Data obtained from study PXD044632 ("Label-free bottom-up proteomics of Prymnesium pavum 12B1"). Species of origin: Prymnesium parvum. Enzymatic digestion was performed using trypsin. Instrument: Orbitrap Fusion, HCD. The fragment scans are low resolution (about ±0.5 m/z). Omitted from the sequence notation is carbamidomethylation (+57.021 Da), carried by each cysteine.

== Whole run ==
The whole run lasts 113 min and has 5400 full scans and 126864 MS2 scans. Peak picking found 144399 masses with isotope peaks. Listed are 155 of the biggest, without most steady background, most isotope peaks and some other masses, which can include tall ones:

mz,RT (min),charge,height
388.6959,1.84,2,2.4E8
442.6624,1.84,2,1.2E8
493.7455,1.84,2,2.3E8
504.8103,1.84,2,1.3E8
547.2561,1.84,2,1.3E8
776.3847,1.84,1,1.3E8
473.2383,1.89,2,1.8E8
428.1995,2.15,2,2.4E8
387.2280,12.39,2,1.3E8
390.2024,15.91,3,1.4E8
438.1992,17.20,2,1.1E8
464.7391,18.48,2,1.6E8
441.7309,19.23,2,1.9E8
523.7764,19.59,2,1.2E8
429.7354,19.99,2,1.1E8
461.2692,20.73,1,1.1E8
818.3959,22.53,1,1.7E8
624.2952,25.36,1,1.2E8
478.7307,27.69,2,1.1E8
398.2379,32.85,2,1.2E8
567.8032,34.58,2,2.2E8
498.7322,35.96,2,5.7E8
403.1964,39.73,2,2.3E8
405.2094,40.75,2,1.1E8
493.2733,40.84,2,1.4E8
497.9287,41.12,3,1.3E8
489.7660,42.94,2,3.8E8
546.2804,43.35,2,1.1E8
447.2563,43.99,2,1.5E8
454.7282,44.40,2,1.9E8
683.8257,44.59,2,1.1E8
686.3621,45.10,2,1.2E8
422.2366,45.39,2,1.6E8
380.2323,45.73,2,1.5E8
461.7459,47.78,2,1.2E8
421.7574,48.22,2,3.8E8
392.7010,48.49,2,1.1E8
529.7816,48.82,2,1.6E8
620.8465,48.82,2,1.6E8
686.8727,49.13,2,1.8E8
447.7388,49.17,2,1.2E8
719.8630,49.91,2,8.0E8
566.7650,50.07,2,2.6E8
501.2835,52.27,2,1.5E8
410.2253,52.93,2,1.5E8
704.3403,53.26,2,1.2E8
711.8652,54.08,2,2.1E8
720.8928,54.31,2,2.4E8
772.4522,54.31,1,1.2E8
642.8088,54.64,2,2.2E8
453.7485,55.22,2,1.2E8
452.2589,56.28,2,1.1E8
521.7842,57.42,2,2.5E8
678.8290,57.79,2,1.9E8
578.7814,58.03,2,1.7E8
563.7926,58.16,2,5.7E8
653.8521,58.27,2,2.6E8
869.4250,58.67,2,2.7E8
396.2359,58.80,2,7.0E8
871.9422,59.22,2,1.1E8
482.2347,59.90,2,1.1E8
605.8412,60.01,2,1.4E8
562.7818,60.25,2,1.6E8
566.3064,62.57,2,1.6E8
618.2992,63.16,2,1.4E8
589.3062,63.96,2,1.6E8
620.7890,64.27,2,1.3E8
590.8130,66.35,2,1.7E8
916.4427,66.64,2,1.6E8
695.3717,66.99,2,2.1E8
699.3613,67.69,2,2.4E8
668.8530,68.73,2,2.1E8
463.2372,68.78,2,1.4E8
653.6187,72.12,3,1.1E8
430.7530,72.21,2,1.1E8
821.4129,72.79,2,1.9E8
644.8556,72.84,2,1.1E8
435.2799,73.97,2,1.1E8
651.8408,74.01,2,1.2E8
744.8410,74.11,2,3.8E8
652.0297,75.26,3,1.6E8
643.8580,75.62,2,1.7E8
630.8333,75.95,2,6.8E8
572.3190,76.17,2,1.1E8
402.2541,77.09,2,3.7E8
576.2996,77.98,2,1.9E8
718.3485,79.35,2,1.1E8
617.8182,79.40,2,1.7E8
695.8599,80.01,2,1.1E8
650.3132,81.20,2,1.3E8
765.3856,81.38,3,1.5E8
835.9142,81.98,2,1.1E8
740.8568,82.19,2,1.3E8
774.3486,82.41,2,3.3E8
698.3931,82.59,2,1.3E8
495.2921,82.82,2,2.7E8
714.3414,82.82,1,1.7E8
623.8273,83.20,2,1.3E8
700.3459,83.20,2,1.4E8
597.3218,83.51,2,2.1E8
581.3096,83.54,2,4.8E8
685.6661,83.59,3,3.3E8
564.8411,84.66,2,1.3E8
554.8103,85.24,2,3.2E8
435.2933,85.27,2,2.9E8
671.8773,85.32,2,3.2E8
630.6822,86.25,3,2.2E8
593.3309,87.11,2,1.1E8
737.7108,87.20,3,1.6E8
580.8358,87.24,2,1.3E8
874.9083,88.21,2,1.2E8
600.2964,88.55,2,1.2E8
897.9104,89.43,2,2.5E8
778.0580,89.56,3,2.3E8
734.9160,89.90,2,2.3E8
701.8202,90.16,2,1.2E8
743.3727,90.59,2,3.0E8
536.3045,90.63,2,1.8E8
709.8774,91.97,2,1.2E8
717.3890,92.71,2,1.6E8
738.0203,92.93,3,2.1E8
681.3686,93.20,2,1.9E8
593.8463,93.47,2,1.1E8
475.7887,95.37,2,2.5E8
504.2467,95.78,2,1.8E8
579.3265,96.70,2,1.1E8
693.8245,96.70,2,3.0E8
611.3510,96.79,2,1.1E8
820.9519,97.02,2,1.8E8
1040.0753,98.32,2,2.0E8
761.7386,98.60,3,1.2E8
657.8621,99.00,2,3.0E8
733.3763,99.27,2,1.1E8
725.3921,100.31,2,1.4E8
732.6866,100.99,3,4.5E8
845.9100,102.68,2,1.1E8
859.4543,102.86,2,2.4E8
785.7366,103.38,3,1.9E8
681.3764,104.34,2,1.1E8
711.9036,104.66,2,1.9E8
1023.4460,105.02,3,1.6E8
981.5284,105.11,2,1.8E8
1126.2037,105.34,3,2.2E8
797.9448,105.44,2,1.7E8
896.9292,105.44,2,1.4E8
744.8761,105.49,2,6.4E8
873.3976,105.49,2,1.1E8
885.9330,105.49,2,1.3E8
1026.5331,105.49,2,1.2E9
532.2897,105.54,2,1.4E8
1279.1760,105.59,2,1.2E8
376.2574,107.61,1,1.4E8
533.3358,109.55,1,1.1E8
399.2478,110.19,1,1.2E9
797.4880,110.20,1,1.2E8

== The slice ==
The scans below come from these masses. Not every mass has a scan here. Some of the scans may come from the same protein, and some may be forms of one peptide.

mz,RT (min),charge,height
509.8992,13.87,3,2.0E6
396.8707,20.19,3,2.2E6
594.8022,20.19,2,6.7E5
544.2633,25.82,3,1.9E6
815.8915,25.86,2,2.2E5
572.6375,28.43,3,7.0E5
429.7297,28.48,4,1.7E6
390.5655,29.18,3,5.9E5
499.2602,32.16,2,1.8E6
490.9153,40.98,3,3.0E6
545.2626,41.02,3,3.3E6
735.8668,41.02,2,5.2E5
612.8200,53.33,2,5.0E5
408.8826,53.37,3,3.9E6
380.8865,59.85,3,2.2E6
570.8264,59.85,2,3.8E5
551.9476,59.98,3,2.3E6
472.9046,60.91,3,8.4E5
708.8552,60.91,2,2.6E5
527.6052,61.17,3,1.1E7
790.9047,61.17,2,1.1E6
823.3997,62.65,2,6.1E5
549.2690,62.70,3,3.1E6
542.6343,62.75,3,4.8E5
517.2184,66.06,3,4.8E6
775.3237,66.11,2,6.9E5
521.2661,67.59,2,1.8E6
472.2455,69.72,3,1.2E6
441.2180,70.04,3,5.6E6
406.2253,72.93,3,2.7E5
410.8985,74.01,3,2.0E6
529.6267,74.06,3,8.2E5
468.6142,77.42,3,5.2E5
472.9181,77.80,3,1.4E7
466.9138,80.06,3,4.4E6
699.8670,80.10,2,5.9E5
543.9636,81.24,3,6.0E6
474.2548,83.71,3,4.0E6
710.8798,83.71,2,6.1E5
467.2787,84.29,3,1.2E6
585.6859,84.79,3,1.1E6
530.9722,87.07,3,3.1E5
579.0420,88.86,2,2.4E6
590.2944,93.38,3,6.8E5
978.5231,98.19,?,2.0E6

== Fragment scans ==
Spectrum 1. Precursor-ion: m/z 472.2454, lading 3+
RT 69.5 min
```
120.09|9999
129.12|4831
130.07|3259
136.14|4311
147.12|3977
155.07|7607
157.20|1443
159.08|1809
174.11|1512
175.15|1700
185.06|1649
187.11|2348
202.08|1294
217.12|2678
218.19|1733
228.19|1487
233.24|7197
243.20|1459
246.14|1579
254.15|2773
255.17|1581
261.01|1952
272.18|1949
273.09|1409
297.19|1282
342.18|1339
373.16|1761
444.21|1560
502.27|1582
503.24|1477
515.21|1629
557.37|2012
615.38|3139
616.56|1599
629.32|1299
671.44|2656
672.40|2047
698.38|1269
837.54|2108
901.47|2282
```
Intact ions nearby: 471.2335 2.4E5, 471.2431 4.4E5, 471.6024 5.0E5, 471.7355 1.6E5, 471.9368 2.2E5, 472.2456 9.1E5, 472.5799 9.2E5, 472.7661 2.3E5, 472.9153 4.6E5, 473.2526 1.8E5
Best match: IFPGVAGGHM[+15.9949]WVK
Estimated probability: 90%
Competing matches: none
Assignments: 120.09 F immonium, 129.12 y1-H2O, 147.12 y1, 159.08 W immonium, 228.19 y2-H2O, 233.24 a2, 243.20 b2-H2O, 246.14 y2, 261.01 b2, 698.38 y5-H2O, 901.47 y8

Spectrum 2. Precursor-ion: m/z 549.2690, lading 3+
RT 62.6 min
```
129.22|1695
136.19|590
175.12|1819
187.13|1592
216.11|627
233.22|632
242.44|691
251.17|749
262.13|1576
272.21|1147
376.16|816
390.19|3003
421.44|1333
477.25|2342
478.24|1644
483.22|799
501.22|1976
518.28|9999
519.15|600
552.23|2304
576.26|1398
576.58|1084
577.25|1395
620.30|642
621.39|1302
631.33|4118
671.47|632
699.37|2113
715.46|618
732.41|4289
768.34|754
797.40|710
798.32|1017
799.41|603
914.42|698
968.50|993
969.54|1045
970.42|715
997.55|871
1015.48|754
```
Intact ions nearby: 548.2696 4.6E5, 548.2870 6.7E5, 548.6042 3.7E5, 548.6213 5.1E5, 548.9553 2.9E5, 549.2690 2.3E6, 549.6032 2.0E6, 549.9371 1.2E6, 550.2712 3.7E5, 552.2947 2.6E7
Best match: KYEMFSQTLQQSR
Estimated probability: 99%
Competing matches: none
Assignments: 136.19 Y immonium, 175.12 y1, 262.13 y2, 390.19 y3, 501.22 y4-NH3, 518.28 y4, 519.15 y4 13C, 552.23 b4, 631.33 y5, 699.37 b5, 715.46 y6-NH3, 732.41 y6, 768.34 b6-H2O, 914.42 b7, 1015.48 b8

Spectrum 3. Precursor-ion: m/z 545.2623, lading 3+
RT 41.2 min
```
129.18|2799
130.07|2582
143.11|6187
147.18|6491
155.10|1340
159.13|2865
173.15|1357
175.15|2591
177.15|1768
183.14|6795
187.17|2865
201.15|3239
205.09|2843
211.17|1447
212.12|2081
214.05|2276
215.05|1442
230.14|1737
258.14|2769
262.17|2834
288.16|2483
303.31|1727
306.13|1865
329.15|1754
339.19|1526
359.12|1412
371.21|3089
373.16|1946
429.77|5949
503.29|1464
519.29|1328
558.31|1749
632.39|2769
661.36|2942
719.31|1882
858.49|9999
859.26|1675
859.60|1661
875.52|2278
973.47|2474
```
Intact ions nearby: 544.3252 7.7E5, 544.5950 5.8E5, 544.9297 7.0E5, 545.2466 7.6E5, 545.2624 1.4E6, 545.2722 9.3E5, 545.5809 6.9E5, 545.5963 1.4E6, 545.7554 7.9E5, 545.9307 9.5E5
Best match: FGTAAAAADPEEEAKR
Estimated probability: 99%
Competing matches: none
Assignments: 175.15 y1, 177.15 a2, 187.17 b2-H2O, 205.09 b2, 288.16 b3-H2O, 303.31 y2, 306.13 b3, 359.12 b4-H2O, 429.77 y7++, 503.29 y4, 519.29 b6, 558.31 y10++, 632.39 y5, 661.36 b8, 858.49 y7, 973.47 y8

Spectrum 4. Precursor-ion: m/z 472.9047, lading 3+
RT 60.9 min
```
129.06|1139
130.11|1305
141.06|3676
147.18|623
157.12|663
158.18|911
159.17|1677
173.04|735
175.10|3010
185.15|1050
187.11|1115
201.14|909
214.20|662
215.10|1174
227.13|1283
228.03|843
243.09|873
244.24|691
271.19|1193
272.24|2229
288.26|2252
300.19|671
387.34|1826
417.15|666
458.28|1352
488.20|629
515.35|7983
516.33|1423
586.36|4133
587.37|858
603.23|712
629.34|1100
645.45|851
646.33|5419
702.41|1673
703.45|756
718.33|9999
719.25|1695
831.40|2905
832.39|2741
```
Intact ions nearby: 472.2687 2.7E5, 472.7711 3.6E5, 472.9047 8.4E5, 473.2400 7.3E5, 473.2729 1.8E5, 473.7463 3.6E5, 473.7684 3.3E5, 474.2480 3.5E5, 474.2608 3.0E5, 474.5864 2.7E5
Best match: SREDDDLAGAVLR
Estimated probability: 99%
Competing matches: none
Assignments: 157.12 y1-H2O, 158.18 y1-NH3, 175.10 y1, 187.11 b3++, 227.13 b2-NH3, 271.19 y2-NH3, 288.26 y2, 387.34 y3, 458.28 y4, 488.20 b4, 515.35 y5, 516.33 y5 13C, 586.36 y6, 603.23 b5, 718.33 b6, 719.25 b6 13C, 831.40 b7

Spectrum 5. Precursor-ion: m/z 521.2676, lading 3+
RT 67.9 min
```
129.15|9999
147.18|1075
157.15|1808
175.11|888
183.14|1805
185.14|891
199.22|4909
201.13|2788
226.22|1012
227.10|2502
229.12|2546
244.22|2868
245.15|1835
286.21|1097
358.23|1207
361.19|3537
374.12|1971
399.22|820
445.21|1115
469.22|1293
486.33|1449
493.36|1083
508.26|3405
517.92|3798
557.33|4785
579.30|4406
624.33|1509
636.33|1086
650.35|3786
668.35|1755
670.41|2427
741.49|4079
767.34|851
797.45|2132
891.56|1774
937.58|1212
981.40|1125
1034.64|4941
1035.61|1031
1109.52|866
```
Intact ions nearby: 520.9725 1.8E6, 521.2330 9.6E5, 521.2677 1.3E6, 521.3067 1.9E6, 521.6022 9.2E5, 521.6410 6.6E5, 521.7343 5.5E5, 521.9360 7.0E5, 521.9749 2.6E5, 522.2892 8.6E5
Best match: unassigned

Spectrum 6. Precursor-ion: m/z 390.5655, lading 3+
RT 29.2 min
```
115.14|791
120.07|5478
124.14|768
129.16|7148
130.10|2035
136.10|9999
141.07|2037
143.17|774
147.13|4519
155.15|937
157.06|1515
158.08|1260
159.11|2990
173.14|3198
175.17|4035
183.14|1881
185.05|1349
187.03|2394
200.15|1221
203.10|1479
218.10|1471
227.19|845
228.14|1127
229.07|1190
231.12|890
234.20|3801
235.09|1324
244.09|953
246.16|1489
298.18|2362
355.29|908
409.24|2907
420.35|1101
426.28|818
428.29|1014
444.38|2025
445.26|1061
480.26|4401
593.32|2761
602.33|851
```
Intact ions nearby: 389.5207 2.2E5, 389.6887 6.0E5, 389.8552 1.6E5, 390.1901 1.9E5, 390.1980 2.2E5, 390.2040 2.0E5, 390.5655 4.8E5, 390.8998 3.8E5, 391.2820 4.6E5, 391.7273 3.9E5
Best match: SIKPEAVQVAK
Estimated probability: 99%
Competing matches: none
Assignments: 129.16 y1-H2O, 147.13 y1, 173.14 a2, 183.14 b2-H2O, 200.15 y2-H2O, 218.10 y2, 409.24 b4-NH3, 426.28 b4, 428.29 y4-NH3

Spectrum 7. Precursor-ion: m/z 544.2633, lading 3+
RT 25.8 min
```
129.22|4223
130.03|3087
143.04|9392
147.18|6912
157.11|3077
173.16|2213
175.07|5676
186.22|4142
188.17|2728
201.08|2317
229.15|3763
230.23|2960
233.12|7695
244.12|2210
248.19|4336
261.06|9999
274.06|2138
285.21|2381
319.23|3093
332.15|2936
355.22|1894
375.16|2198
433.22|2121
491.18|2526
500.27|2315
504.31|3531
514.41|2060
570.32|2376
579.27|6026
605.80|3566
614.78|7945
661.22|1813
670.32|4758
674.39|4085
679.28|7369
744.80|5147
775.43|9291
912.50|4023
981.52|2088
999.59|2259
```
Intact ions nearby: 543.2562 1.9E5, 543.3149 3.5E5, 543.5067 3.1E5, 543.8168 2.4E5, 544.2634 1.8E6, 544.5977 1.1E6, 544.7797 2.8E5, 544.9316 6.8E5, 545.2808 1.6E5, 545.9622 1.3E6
Best match: AAMEAGTSHTAVANATK
Estimated probability: 99%
Competing matches: none
Assignments: 143.04 b2, 147.18 y1, 248.19 y2, 274.06 b3, 319.23 y3, 375.16 a4, 433.22 y4, 500.27 y10++, 504.31 y5, 570.32 y12-H2O++, 579.27 y12++, 614.78 y13++, 674.39 y7, 679.28 y14++, 744.80 y15++, 775.43 y8, 912.50 y9, 981.52 y10-H2O, 999.59 y10

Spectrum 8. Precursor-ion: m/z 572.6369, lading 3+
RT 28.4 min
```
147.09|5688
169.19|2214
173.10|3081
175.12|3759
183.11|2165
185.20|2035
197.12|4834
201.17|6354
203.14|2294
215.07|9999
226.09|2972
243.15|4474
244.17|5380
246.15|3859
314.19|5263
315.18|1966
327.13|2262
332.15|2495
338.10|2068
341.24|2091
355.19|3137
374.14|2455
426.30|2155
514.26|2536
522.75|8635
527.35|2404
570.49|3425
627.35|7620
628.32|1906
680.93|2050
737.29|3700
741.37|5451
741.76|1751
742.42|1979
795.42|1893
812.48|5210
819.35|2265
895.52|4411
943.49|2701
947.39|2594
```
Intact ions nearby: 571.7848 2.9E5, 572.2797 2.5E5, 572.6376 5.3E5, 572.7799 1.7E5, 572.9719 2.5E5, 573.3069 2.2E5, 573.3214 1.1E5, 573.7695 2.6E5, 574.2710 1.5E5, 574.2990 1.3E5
Best match: EILEAHKGPLTGEGHK
Estimated probability: 99%
Competing matches: none
Assignments: 147.09 y1, 215.07 a2, 243.15 b2, 341.24 y3, 527.35 y5, 628.32 y6, 680.93 y13++, 737.29 y14++, 741.37 y7, 895.52 y9

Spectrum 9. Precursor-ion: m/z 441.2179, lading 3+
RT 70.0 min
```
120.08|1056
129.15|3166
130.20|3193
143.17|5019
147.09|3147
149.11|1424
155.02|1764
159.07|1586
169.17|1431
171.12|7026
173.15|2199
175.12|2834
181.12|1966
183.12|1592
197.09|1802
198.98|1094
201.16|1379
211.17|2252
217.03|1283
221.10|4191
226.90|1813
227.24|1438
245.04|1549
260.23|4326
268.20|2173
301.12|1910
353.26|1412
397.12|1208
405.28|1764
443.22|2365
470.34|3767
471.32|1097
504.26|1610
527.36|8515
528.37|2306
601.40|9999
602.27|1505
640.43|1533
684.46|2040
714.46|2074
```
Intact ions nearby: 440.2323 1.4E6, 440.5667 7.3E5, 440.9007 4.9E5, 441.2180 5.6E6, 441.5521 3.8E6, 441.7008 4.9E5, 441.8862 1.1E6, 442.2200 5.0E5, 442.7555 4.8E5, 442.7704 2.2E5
Best match: not identified

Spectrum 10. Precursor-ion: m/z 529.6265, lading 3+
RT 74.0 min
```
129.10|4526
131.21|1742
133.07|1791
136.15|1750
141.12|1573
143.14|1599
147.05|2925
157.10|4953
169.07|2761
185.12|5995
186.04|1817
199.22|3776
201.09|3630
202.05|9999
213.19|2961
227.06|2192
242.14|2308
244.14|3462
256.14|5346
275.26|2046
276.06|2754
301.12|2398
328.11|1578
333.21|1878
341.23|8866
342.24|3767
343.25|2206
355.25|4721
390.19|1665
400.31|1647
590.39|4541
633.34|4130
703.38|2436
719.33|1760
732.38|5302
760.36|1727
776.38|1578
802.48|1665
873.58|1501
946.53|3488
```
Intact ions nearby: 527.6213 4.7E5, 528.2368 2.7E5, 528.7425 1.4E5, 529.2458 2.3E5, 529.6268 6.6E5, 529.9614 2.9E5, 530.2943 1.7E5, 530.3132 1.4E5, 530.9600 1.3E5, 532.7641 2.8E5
Best match: SNVVLQTIVGADDKK
Estimated probability: 99%
Competing matches: none
Assignments: 129.10 y1-H2O, 147.05 y1, 202.05 b2, 275.26 y2, 301.12 b3, 390.19 y3, 400.31 b4, 590.39 b12-H2O++, 633.34 y6, 732.38 y7, 946.53 y9

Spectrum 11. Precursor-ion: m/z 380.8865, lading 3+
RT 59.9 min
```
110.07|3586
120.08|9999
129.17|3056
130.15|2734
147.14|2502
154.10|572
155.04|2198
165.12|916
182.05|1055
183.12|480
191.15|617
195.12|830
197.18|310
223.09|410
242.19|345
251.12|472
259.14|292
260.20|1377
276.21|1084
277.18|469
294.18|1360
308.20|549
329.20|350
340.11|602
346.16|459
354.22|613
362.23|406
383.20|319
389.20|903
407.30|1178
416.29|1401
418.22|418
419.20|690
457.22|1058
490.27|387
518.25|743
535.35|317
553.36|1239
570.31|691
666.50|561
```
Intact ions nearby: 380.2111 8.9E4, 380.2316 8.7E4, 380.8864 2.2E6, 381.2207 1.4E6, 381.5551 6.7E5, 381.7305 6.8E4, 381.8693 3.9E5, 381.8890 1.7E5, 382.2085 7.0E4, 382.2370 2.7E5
Best match: QAFQLHGVLK
Estimated probability: 99%
Competing matches: none
Assignments: 110.07 H immonium, 120.08 F immonium, 129.17 y1-H2O, 147.14 y1, 182.05 b2-H2O, 242.19 y2-H2O, 260.20 y2, 329.20 b3-H2O, 354.22 b6-H2O++, 416.29 y4, 457.22 b4-H2O, 553.36 y5, 570.31 b5-H2O, 666.50 y6

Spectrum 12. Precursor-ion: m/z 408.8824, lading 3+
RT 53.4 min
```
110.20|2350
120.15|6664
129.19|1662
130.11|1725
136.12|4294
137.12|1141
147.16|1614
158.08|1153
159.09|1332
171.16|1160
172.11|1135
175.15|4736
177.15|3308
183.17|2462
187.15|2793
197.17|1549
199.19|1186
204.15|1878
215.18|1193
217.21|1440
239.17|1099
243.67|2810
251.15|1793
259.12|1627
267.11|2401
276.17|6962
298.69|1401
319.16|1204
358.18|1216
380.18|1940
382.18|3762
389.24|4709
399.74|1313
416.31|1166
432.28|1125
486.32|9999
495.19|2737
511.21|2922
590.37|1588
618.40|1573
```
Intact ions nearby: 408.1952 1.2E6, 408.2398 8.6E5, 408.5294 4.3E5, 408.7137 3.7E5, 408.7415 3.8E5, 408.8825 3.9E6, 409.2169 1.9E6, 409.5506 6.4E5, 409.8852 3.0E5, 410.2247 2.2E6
Best match: MIHEIDPITR
Estimated probability: 99%
Competing matches: none
Assignments: 110.20 H immonium, 158.08 y1-NH3, 175.15 y1, 217.21 a2, 243.67 y4++, 259.12 y2-NH3, 276.17 y2, 358.18 y6++, 382.18 b3, 389.24 y3, 486.32 y4, 511.21 b4

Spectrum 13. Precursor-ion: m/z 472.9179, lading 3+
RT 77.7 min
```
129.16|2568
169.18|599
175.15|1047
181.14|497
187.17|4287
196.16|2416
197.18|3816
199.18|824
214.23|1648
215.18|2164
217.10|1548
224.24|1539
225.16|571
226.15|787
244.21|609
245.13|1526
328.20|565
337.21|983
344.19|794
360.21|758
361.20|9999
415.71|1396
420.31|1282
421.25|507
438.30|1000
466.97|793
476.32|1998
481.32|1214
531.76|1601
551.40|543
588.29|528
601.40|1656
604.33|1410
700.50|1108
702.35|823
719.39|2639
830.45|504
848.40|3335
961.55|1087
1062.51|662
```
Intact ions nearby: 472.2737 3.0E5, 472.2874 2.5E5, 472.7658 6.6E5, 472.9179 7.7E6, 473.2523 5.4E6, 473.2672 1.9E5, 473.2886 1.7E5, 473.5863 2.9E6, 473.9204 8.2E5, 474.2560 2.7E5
Best match: QLLTLEDKDWR
Estimated probability: 99%
Competing matches: none
Assignments: 175.15 y1, 181.14 y2++, 214.23 a2, 224.24 b2-H2O, 337.21 b3-H2O, 344.19 y2-NH3, 360.21 y5++, 361.20 y2, 415.71 y6-H2O++, 438.30 b4-H2O, 466.97 parent-H2O+++, 476.32 y3, 481.32 y7++, 531.76 y8++, 551.40 b5-H2O, 588.29 y9++, 604.33 y4, 702.35 y5-NH3, 719.39 y5, 830.45 y6-H2O, 848.40 y6, 961.55 y7, 1062.51 y8

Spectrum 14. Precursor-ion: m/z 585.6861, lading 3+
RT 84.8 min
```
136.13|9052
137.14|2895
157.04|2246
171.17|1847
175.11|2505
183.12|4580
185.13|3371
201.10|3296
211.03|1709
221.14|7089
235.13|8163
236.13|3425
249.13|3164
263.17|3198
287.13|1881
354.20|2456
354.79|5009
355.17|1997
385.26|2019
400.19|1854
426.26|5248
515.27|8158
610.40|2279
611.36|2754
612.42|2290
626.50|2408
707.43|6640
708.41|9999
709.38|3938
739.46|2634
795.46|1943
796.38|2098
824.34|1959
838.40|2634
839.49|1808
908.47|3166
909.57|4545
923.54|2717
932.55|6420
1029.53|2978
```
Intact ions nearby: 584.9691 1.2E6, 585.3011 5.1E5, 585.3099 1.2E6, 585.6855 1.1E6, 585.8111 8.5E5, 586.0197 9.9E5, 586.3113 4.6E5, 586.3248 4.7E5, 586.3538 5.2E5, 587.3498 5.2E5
Best match: VLKPSAEIPIPPIAGPR
Estimated probability: 98%
Competing matches: none
Assignments: 157.04 y1-H2O, 171.17 b3++, 175.11 y1, 185.13 a2, 263.17 b5++, 354.20 y7++ or b7-H2O++, 400.19 y4, 515.27 y15+++, 610.40 y6, 707.43 y7, 708.41 y14++ or b7-NH3, 838.40 b8, 839.49 b8 13C

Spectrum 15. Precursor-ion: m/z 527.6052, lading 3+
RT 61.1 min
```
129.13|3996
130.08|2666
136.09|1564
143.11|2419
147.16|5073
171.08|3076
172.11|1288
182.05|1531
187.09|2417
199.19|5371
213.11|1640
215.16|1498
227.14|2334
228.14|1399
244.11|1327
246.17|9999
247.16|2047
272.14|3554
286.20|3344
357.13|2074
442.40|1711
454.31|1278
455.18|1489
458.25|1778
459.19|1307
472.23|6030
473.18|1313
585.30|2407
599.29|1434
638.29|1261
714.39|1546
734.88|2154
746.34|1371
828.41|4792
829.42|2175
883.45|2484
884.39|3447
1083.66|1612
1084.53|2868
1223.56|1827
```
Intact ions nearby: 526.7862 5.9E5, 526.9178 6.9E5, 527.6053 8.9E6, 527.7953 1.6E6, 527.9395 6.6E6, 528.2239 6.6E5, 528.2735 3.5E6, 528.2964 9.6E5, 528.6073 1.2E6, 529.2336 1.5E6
Best match: LGDVISIHQCPDVK
Estimated probability: 99%
Competing matches: none
Assignments: 129.13 y1-H2O, 143.11 a2, 147.16 y1, 171.08 b2, 246.17 y2, 286.20 b3, 442.40 y7++, 458.25 y4, 585.30 b6, 599.29 y10++, 746.34 y6, 883.45 y7, 1083.66 y9

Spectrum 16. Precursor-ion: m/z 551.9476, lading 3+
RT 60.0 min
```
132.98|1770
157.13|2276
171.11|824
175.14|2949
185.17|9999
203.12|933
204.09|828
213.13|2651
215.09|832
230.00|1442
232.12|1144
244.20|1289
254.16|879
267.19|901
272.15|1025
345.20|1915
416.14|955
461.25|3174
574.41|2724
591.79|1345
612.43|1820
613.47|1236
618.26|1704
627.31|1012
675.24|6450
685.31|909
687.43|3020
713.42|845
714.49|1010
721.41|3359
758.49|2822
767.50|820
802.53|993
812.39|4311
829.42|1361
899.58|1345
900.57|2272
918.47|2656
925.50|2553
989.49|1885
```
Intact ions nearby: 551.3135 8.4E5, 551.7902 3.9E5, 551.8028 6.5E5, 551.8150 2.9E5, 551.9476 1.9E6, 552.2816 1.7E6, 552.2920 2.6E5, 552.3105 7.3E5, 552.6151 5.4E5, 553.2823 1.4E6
Best match: VISTAGSLLHGPEGCR
Estimated probability: 99%
Competing matches: none
Assignments: 157.13 y1-H2O, 175.14 y1, 185.17 a2, 213.13 b2, 272.15 a3, 591.79 y11++, 618.26 y5, 627.31 y12++, 675.24 y6, 721.41 y14++, 812.39 y7, 925.50 y8

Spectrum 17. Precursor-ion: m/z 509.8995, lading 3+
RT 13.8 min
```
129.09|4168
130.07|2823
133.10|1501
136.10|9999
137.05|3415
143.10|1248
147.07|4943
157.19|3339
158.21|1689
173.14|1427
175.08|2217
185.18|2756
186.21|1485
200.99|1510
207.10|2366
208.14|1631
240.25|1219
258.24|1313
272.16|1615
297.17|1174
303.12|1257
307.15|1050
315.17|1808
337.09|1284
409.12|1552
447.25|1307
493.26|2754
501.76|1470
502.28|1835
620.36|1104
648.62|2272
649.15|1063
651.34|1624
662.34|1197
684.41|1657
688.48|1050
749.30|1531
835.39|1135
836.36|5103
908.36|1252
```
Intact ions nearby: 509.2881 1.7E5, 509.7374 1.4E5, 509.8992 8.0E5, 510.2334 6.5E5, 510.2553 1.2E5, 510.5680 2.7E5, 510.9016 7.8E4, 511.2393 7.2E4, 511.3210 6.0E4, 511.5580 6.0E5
Best match: ISNAFEDATDCKR at M+1
Estimated probability: 15%
Competing matches: AACGM[+15.9949]NSSAMRSIR (15%)
More than one peptide fits the precursor and some of the fragments.
Assignments for the first candidate: 157.19 y1-H2O, 173.14 a2, 175.08 y1, 200.99 b2, 297.17 b3-H2O, 303.12 y2, 315.17 b3, 662.34 b6

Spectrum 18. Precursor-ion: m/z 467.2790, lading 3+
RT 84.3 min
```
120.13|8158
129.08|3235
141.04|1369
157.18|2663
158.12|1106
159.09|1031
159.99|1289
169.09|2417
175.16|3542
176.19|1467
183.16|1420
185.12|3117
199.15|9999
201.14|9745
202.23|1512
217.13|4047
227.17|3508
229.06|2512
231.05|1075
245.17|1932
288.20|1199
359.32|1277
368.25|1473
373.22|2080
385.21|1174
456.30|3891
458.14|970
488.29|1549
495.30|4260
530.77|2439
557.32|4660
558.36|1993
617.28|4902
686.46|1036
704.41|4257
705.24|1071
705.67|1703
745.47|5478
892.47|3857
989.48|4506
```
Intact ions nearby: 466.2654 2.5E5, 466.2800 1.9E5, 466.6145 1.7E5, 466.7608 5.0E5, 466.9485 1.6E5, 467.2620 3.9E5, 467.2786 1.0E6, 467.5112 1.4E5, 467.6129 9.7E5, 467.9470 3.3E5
Best match: LLLAPFKEEALR
Estimated probability: 99%
Competing matches: none
Assignments: 120.13 F immonium, 157.18 y1-H2O, 175.16 y1, 199.15 a2, 227.17 b2, 288.20 y2, 359.32 y3, 373.22 y6++, 488.29 y4, 495.30 y8++, 530.77 y9++, 557.32 b10++, 617.28 y5, 745.47 y6, 892.47 y7, 989.48 y8

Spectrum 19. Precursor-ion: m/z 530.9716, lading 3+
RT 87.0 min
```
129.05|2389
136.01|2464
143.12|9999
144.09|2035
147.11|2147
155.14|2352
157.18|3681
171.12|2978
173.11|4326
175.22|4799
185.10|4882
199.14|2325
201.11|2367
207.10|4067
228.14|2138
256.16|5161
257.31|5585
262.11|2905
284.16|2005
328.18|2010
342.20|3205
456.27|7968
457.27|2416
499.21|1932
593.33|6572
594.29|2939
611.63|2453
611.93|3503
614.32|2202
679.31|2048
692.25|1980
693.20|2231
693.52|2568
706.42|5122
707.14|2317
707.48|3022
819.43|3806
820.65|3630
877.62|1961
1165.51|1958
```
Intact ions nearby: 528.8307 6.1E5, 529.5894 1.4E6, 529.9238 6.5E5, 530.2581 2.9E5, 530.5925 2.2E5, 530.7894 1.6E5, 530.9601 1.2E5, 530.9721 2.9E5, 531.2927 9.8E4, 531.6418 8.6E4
Best match: AAGGIGPTFLIHPAIR
Estimated probability: 99%
Competing matches: none
Assignments: 129.05 b4++, 143.12 b2, 157.18 y1-H2O, 175.22 y1, 257.31 b4, 342.20 y3-NH3 or a5, 456.27 y4, 457.27 y4 13C, 593.33 y5, 594.29 y5 13C, 611.63 y11++, 706.42 y6, 819.43 y7

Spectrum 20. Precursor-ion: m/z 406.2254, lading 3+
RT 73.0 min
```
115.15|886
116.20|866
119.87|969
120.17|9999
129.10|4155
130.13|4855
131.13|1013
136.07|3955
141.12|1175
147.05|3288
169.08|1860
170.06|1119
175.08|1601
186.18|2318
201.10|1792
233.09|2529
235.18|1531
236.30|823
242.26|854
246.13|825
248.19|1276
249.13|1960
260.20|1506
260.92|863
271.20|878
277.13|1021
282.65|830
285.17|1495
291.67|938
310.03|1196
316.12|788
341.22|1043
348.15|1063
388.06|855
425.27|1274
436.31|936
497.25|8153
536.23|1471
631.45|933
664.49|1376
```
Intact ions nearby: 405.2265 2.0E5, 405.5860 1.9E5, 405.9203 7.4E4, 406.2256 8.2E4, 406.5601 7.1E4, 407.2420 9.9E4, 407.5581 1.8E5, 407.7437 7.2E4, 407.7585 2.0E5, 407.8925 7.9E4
Best match: GARPDIAEFIK
Estimated probability: 99%
Competing matches: none
Assignments: 120.17 F immonium, 129.10 b2, 130.13 y1-NH3, 147.05 y1, 249.13 b5++, 260.20 y2, 285.17 b3, 341.22 b7++, 497.25 b5

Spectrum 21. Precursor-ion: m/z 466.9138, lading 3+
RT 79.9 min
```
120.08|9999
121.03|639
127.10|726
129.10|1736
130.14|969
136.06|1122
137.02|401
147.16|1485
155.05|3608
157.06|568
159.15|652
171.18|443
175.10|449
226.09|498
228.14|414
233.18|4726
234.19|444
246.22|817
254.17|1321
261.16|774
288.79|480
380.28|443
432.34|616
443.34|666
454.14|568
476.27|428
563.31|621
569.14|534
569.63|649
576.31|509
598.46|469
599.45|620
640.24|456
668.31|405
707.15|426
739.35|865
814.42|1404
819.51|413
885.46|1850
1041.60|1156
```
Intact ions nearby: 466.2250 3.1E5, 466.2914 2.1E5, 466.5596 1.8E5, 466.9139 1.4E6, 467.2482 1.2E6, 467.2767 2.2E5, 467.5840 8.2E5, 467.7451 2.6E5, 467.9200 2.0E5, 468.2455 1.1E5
Compared with scan 1, the neutral mass is about 15.99 Da lighter. Recurring here: scan 1's b2, y1 and y2. Shifted by that mass: that scan's y8 to 885.46.
Best match: IFPGVAGGHMWVK
Estimated probability: 99%
Competing matches: none
Assignments: 120.08 F immonium, 129.10 y1-H2O, 147.16 y1, 159.15 W immonium, 228.14 y2-H2O, 233.18 a2, 246.22 y2, 261.16 b2, 432.34 y3, 443.34 y8++, 563.31 y4, 814.42 y7, 885.46 y8, 1041.60 y10

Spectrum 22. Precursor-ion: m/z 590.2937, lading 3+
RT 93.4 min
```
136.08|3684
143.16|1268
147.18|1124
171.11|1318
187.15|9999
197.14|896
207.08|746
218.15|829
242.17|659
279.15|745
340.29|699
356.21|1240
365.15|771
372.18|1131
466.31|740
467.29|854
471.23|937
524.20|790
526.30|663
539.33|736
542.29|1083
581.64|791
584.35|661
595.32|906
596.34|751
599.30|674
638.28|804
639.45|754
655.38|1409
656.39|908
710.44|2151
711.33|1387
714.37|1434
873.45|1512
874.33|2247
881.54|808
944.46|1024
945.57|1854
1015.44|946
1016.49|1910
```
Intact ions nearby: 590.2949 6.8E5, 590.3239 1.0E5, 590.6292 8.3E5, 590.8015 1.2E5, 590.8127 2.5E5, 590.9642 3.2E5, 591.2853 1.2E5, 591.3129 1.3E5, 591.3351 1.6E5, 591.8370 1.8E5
Best match: IGENAVAVAAYDETFAK
Estimated probability: 99%
Competing matches: none
Assignments: 136.08 Y immonium, 143.16 a2, 147.18 y1, 171.11 b2, 218.15 y2, 365.15 y3, 466.31 y4, 467.29 b5-H2O, 584.35 b6, 595.32 y5, 638.28 b7-NH3, 655.38 b7, 710.44 y6, 873.45 y7, 944.46 y8, 1015.44 y9

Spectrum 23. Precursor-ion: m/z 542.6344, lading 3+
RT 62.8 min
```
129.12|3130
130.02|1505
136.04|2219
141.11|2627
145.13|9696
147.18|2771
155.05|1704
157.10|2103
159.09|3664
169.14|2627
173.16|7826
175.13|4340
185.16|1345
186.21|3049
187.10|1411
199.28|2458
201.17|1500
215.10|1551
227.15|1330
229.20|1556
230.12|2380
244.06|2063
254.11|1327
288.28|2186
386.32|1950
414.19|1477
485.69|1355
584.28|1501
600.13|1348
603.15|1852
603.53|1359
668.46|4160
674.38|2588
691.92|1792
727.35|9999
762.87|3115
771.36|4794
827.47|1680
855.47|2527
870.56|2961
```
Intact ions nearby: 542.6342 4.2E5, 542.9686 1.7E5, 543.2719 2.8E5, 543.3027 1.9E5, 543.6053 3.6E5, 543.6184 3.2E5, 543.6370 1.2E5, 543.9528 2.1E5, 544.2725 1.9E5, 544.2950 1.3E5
Best match: TAASARPSLPASVELR
Estimated probability: 99%
Competing matches: none
Assignments: 145.13 a2, 155.05 b2-H2O, 157.10 y1-H2O, 173.16 b2, 175.13 y1, 244.06 b3, 288.28 y2, 386.32 y7++, 603.15 y5, 674.38 y6, 691.92 y13++, 727.35 y14++, 762.87 y15++, 771.36 y7, 855.47 b9

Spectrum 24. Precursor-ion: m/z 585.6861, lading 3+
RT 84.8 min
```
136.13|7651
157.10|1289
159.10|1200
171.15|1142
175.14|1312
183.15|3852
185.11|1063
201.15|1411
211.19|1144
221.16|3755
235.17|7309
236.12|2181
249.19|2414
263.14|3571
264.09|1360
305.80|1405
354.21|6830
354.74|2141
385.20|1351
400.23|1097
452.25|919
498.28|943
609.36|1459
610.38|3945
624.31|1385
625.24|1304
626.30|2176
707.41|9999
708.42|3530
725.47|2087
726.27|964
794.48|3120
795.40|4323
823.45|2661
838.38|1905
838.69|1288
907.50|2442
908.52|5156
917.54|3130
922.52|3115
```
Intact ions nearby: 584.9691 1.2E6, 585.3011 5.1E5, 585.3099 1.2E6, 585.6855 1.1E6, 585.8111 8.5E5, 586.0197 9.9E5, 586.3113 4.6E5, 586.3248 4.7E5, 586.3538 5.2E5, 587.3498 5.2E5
The same precursor as scan 14 and at about the same time. The peaks in common include that scan's b3++, b5++, b8, y1, y4, y6 and y7.
Best match: VLKPSAEIPIPPIAGPR
Estimated probability: 99%
Competing matches: none
Assignments: 157.10 y1-H2O, 171.15 b3++, 175.14 y1, 185.11 a2, 263.14 b5++, 305.80 y6++, 400.23 y4, 610.38 y6, 707.41 y7, 708.42 y7 13C, 725.47 b7, 726.27 b7 13C, 838.38 b8, 917.54 y9

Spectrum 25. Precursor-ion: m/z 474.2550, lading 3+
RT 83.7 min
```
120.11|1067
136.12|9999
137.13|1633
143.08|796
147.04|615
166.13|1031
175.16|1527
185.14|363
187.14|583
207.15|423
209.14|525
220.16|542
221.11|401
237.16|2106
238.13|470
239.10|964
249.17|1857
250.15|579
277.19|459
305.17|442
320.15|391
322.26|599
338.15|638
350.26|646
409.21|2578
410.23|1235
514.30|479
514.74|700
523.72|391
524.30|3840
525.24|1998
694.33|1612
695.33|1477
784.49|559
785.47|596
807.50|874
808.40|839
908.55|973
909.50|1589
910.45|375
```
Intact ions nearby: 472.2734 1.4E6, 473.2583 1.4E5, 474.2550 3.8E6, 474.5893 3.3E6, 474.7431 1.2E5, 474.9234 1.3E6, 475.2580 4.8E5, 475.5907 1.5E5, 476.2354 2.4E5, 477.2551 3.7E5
Best match: YLVHTLGIDSFR
Estimated probability: 99%
Competing matches: none
Assignments: 120.11 F immonium, 136.12 Y immonium, 175.16 y1, 249.17 a2, 277.19 b2, 305.17 y2-NH3, 322.26 y2, 409.21 y3, 514.30 y9-H2O++, 524.30 y4, 694.33 y6, 784.49 b7, 807.50 y7, 908.55 y8

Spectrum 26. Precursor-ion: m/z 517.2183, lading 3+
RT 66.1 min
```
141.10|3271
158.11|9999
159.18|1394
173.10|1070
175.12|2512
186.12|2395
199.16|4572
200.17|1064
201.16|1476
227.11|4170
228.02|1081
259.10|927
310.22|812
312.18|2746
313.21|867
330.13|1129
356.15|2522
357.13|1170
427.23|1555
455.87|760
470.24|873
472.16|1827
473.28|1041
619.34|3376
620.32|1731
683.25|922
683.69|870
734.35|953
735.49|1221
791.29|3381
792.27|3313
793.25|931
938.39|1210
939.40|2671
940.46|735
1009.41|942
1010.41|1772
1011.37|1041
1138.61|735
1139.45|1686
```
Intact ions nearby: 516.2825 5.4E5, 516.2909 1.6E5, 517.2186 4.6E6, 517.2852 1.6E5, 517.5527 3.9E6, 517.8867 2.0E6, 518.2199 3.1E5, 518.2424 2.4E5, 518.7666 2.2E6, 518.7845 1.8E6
Best match: NAPEEAFGDFCHR
Estimated probability: 99%
Competing matches: none
Assignments: 158.11 a2, 175.12 y1, 186.12 b2, 310.22 y4++, 312.18 y2, 455.87 y11+++, 472.16 y3, 619.34 y4, 620.32 y4 13C, 683.25 y11++, 734.35 y5, 791.29 y6, 938.39 y7, 1009.41 y8, 1138.61 y9

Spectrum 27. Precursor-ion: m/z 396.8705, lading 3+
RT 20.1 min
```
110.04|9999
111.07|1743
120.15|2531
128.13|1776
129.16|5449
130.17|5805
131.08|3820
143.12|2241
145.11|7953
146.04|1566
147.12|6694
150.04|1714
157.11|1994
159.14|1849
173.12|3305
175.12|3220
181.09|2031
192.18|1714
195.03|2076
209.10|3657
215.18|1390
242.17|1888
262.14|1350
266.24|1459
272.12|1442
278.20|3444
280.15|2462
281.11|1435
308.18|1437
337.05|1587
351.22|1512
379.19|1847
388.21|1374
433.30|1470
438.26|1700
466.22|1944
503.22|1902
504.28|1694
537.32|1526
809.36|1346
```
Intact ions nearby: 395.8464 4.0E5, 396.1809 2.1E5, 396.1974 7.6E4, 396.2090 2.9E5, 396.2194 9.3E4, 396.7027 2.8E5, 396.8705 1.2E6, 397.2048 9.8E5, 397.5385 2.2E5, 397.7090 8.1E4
Best match: TAAHGITASTMK
Estimated probability: 99%
Competing matches: none
Assignments: 110.04 H immonium, 129.16 y1-H2O, 145.11 a2, 147.12 y1, 173.12 b2, 278.20 y2, 379.19 y3, 438.26 b5, 466.22 y4, 537.32 y5

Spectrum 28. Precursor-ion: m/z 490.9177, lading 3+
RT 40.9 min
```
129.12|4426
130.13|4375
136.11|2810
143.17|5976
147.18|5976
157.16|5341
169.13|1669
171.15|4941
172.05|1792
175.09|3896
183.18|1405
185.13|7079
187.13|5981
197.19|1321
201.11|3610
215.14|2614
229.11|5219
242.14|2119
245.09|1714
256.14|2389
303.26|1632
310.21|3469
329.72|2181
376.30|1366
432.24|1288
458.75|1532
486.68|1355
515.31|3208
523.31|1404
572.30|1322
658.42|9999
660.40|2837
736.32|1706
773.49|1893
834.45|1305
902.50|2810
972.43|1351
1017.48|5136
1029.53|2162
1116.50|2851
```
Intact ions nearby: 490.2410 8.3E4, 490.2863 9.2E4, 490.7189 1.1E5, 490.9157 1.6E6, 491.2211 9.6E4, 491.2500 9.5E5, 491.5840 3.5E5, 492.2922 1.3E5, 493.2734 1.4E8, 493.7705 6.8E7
Best match: LAAVVDEDPEEKR
Estimated probability: 99%
Competing matches: none
Assignments: 157.16 a2 or y1-H2O, 175.09 y1, 185.13 b2, 256.14 b3, 303.26 y2, 329.72 y5++, 432.24 y3, 658.42 y5, 773.49 y6, 902.50 y7, 1017.48 y8, 1116.50 y9

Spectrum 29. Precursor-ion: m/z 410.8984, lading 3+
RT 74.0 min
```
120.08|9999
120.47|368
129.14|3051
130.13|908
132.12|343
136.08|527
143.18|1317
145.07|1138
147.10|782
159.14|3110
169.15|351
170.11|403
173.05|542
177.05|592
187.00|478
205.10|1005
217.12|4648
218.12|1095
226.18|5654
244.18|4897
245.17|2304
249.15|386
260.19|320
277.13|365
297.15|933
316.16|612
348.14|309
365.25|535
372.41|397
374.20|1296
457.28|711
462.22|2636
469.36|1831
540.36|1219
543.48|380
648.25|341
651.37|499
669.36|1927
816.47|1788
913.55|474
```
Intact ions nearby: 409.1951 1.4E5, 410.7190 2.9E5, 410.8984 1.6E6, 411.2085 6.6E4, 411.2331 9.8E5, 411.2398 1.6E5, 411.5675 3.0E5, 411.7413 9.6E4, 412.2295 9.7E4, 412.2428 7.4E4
Best match: FGIPFEAPKPK
Estimated probability: 99%
Competing matches: none
Assignments: 120.08 F immonium, 129.14 y1-H2O, 147.10 y1, 177.05 a2, 205.10 b2, 226.18 y2-H2O, 244.18 y2, 372.41 y3, 457.28 y8++, 469.36 y4, 540.36 y5, 651.37 y6-H2O, 669.36 y6, 816.47 y7, 913.55 y8

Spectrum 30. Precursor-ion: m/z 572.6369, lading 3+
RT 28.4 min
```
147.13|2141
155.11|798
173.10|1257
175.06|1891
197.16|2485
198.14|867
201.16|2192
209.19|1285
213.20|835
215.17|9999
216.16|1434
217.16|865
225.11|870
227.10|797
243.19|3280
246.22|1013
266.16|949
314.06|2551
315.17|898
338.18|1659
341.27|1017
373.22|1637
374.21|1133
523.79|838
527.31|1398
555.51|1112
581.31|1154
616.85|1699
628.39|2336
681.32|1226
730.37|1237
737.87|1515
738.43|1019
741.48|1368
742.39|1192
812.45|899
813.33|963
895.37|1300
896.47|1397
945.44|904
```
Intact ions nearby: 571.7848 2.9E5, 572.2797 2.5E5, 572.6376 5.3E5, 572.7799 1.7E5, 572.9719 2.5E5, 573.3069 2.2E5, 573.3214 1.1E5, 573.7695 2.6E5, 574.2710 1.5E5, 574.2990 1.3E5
Same precursor as scan 8 and at about the same time. Shared peaks include scan 8's b2, y1, y3, y5, y6, y7 and y9.
Best match: EILEAHKGPLTGEGHK
Estimated probability: 99%
Competing matches: none
Assignments: 147.13 y1, 215.17 a2, 225.11 b2-H2O, 243.19 b2, 266.16 y2-H2O, 338.18 b3-H2O or b6-H2O++, 341.27 y3, 527.31 y5, 628.39 y6, 741.48 y7, 895.37 y9

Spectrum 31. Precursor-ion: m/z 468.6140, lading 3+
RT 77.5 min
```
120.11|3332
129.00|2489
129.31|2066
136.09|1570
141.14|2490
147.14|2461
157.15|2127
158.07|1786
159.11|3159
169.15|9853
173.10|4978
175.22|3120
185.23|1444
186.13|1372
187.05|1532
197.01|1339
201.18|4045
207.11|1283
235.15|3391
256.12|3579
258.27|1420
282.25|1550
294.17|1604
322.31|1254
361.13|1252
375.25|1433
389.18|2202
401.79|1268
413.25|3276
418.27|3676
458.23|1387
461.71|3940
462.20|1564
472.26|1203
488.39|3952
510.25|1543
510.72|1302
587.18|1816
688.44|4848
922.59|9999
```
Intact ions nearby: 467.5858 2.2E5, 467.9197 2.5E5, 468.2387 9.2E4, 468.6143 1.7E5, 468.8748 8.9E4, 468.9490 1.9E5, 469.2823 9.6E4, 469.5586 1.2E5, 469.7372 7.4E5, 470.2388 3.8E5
Best match: LSPALPHSLVLTR
Estimated probability: 99%
Competing matches: none
Assignments: 157.15 y1-H2O, 173.10 a2, 175.22 y1, 185.23 b4++, 201.18 b2, 258.27 y2-H2O, 389.18 y3, 413.25 y7++, 461.71 y8++, 488.39 y4, 688.44 y6, 922.59 y8

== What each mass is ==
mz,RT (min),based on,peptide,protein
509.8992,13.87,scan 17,ISNAFEDATDCKR at M+1 (only a guess),"Mitogen-activated protein kinase (A0AB34J0F1), if the peptide is right"
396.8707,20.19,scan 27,TAAHGITASTMK,Uncharacterized protein (A0AB34K793)
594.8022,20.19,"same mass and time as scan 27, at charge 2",TAAHGITASTMK,Uncharacterized protein (A0AB34K793)
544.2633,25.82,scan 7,AAMEAGTSHTAVANATK,HAD-like domain-containing protein (A0AB34JVD6)
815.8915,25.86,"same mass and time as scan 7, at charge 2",AAMEAGTSHTAVANATK,HAD-like domain-containing protein (A0AB34JVD6)
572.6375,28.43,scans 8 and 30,EILEAHKGPLTGEGHK,psaA
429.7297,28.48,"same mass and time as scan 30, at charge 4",EILEAHKGPLTGEGHK,psaA
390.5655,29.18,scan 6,SIKPEAVQVAK,Protein kinase domain-containing protein (A0AB34IH55)
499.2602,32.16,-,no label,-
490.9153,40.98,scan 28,LAAVVDEDPEEKR,ATP-dependent transporter ycf16 (A0AB34IGX6)
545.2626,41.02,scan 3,FGTAAAAADPEEEAKR,SAP domain-containing protein (A0AB34J8Q9)
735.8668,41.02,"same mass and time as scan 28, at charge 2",LAAVVDEDPEEKR,ATP-dependent transporter ycf16 (A0AB34IGX6)
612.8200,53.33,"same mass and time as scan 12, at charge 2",MIHEIDPITR,Assimilatory sulfite reductase (ferredoxin) (A0AB34IV53)
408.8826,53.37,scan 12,MIHEIDPITR,Assimilatory sulfite reductase (ferredoxin) (A0AB34IV53)
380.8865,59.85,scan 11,QAFQLHGVLK,Assimilatory sulfite reductase (ferredoxin) (A0AB34IV53)
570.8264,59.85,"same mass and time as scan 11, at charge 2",QAFQLHGVLK,Assimilatory sulfite reductase (ferredoxin) (A0AB34IV53)
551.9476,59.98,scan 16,VISTAGSLLHGPEGCR,Thioredoxin domain-containing protein (A0AB34IV45)
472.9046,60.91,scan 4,SREDDDLAGAVLR,NAD(P)-binding domain-containing protein (A0AB34IUB5)
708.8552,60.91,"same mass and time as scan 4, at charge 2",SREDDDLAGAVLR,NAD(P)-binding domain-containing protein (A0AB34IUB5)
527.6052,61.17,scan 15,LGDVISIHQCPDVK,Cell division cycle protein 48 (A0AB34ICJ4)
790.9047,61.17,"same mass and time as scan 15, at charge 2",LGDVISIHQCPDVK,Cell division cycle protein 48 (A0AB34ICJ4)
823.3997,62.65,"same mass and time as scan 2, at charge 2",KYEMFSQTLQQSR,Cell division cycle protein 48 (A0AB34ICJ4)
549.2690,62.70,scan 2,KYEMFSQTLQQSR,Cell division cycle protein 48 (A0AB34ICJ4)
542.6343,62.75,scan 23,TAASARPSLPASVELR,NAD(P)-binding domain-containing protein (A0AB34IUB5)
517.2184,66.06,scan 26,NAPEEAFGDFCHR,Assimilatory sulfite reductase (ferredoxin) (A0AB34IV53)
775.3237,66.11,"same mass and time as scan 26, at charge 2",NAPEEAFGDFCHR,Assimilatory sulfite reductase (ferredoxin) (A0AB34IV53)
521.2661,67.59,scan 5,no label,-
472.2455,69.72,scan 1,IFPGVAGGHM[+15.9949]WVK,2-dehydro-3-deoxy-phosphogluconate aldolase (A0AB34IZ31)
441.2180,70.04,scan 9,no label,-
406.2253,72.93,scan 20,GARPDIAEFIK,Uncharacterized protein (A0AB34IP83)
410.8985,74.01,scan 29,FGIPFEAPKPK,SAP domain-containing protein (A0AB34J8Q9)
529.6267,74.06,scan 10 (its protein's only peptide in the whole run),SNVVLQTIVGADDKK,Thioredoxin domain-containing protein (A0AB34IB43) (rests on one peptide)
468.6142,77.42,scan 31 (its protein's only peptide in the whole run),LSPALPHSLVLTR,Uncharacterized protein (A0AB34K936) (rests on one peptide)
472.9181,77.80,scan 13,QLLTLEDKDWR,40S ribosomal protein S9 (A0AB34J926)
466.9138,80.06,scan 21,IFPGVAGGHMWVK,2-dehydro-3-deoxy-phosphogluconate aldolase (A0AB34IZ31)
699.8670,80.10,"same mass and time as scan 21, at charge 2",IFPGVAGGHMWVK,2-dehydro-3-deoxy-phosphogluconate aldolase (A0AB34IZ31)
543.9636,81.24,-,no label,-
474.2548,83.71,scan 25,YLVHTLGIDSFR,Assimilatory sulfite reductase (ferredoxin) (A0AB34IV53)
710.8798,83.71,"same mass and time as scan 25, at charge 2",YLVHTLGIDSFR,Assimilatory sulfite reductase (ferredoxin) (A0AB34IV53)
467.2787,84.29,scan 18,LLLAPFKEEALR,Uncharacterized protein (A0AB34IP83)
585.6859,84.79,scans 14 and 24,VLKPSAEIPIPPIAGPR,Malonyl-CoA:ACP transacylase (MAT) domain-containing protein (A0AB34IYK4)
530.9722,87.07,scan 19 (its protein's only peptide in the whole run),AAGGIGPTFLIHPAIR,Uncharacterized protein (A0AB34ILX8) (rests on one peptide)
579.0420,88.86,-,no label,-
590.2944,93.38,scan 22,IGENAVAVAAYDETFAK,PCI domain-containing protein (A0AB34K7W8)
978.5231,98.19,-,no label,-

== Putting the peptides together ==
- Scans 2 and 15: 2 peptides of Cell division cycle protein 48 (AB1Y20_016926, A0AB34ICJ4). These scans cover residues 70-83 and 729-741 of its 781 residues.
- Scans 3 and 29: 2 peptides of SAP domain-containing protein (AB1Y20_002707, A0AB34J8Q9). These scans cover residues 107-117 and 173-188 of its 205 residues.
- Scans 4 and 23: 2 peptides of NAD(P)-binding domain-containing protein (AB1Y20_008754, A0AB34IUB5). These scans cover residues 83-98 and 137-149 of its 335 residues.
- Scans 11, 12, 25 and 26: 4 peptides of Assimilatory sulfite reductase (ferredoxin) (AB1Y20_008650, A0AB34IV53). These scans cover residues 178-187, 400-411, 513-522 and 637-649 of its 720 residues.
- Scans 18 and 20: 2 peptides of Uncharacterized protein (AB1Y20_012243, A0AB34IP83). These scans cover residues 1095-1105 and 2348-2359 of its 3778 residues.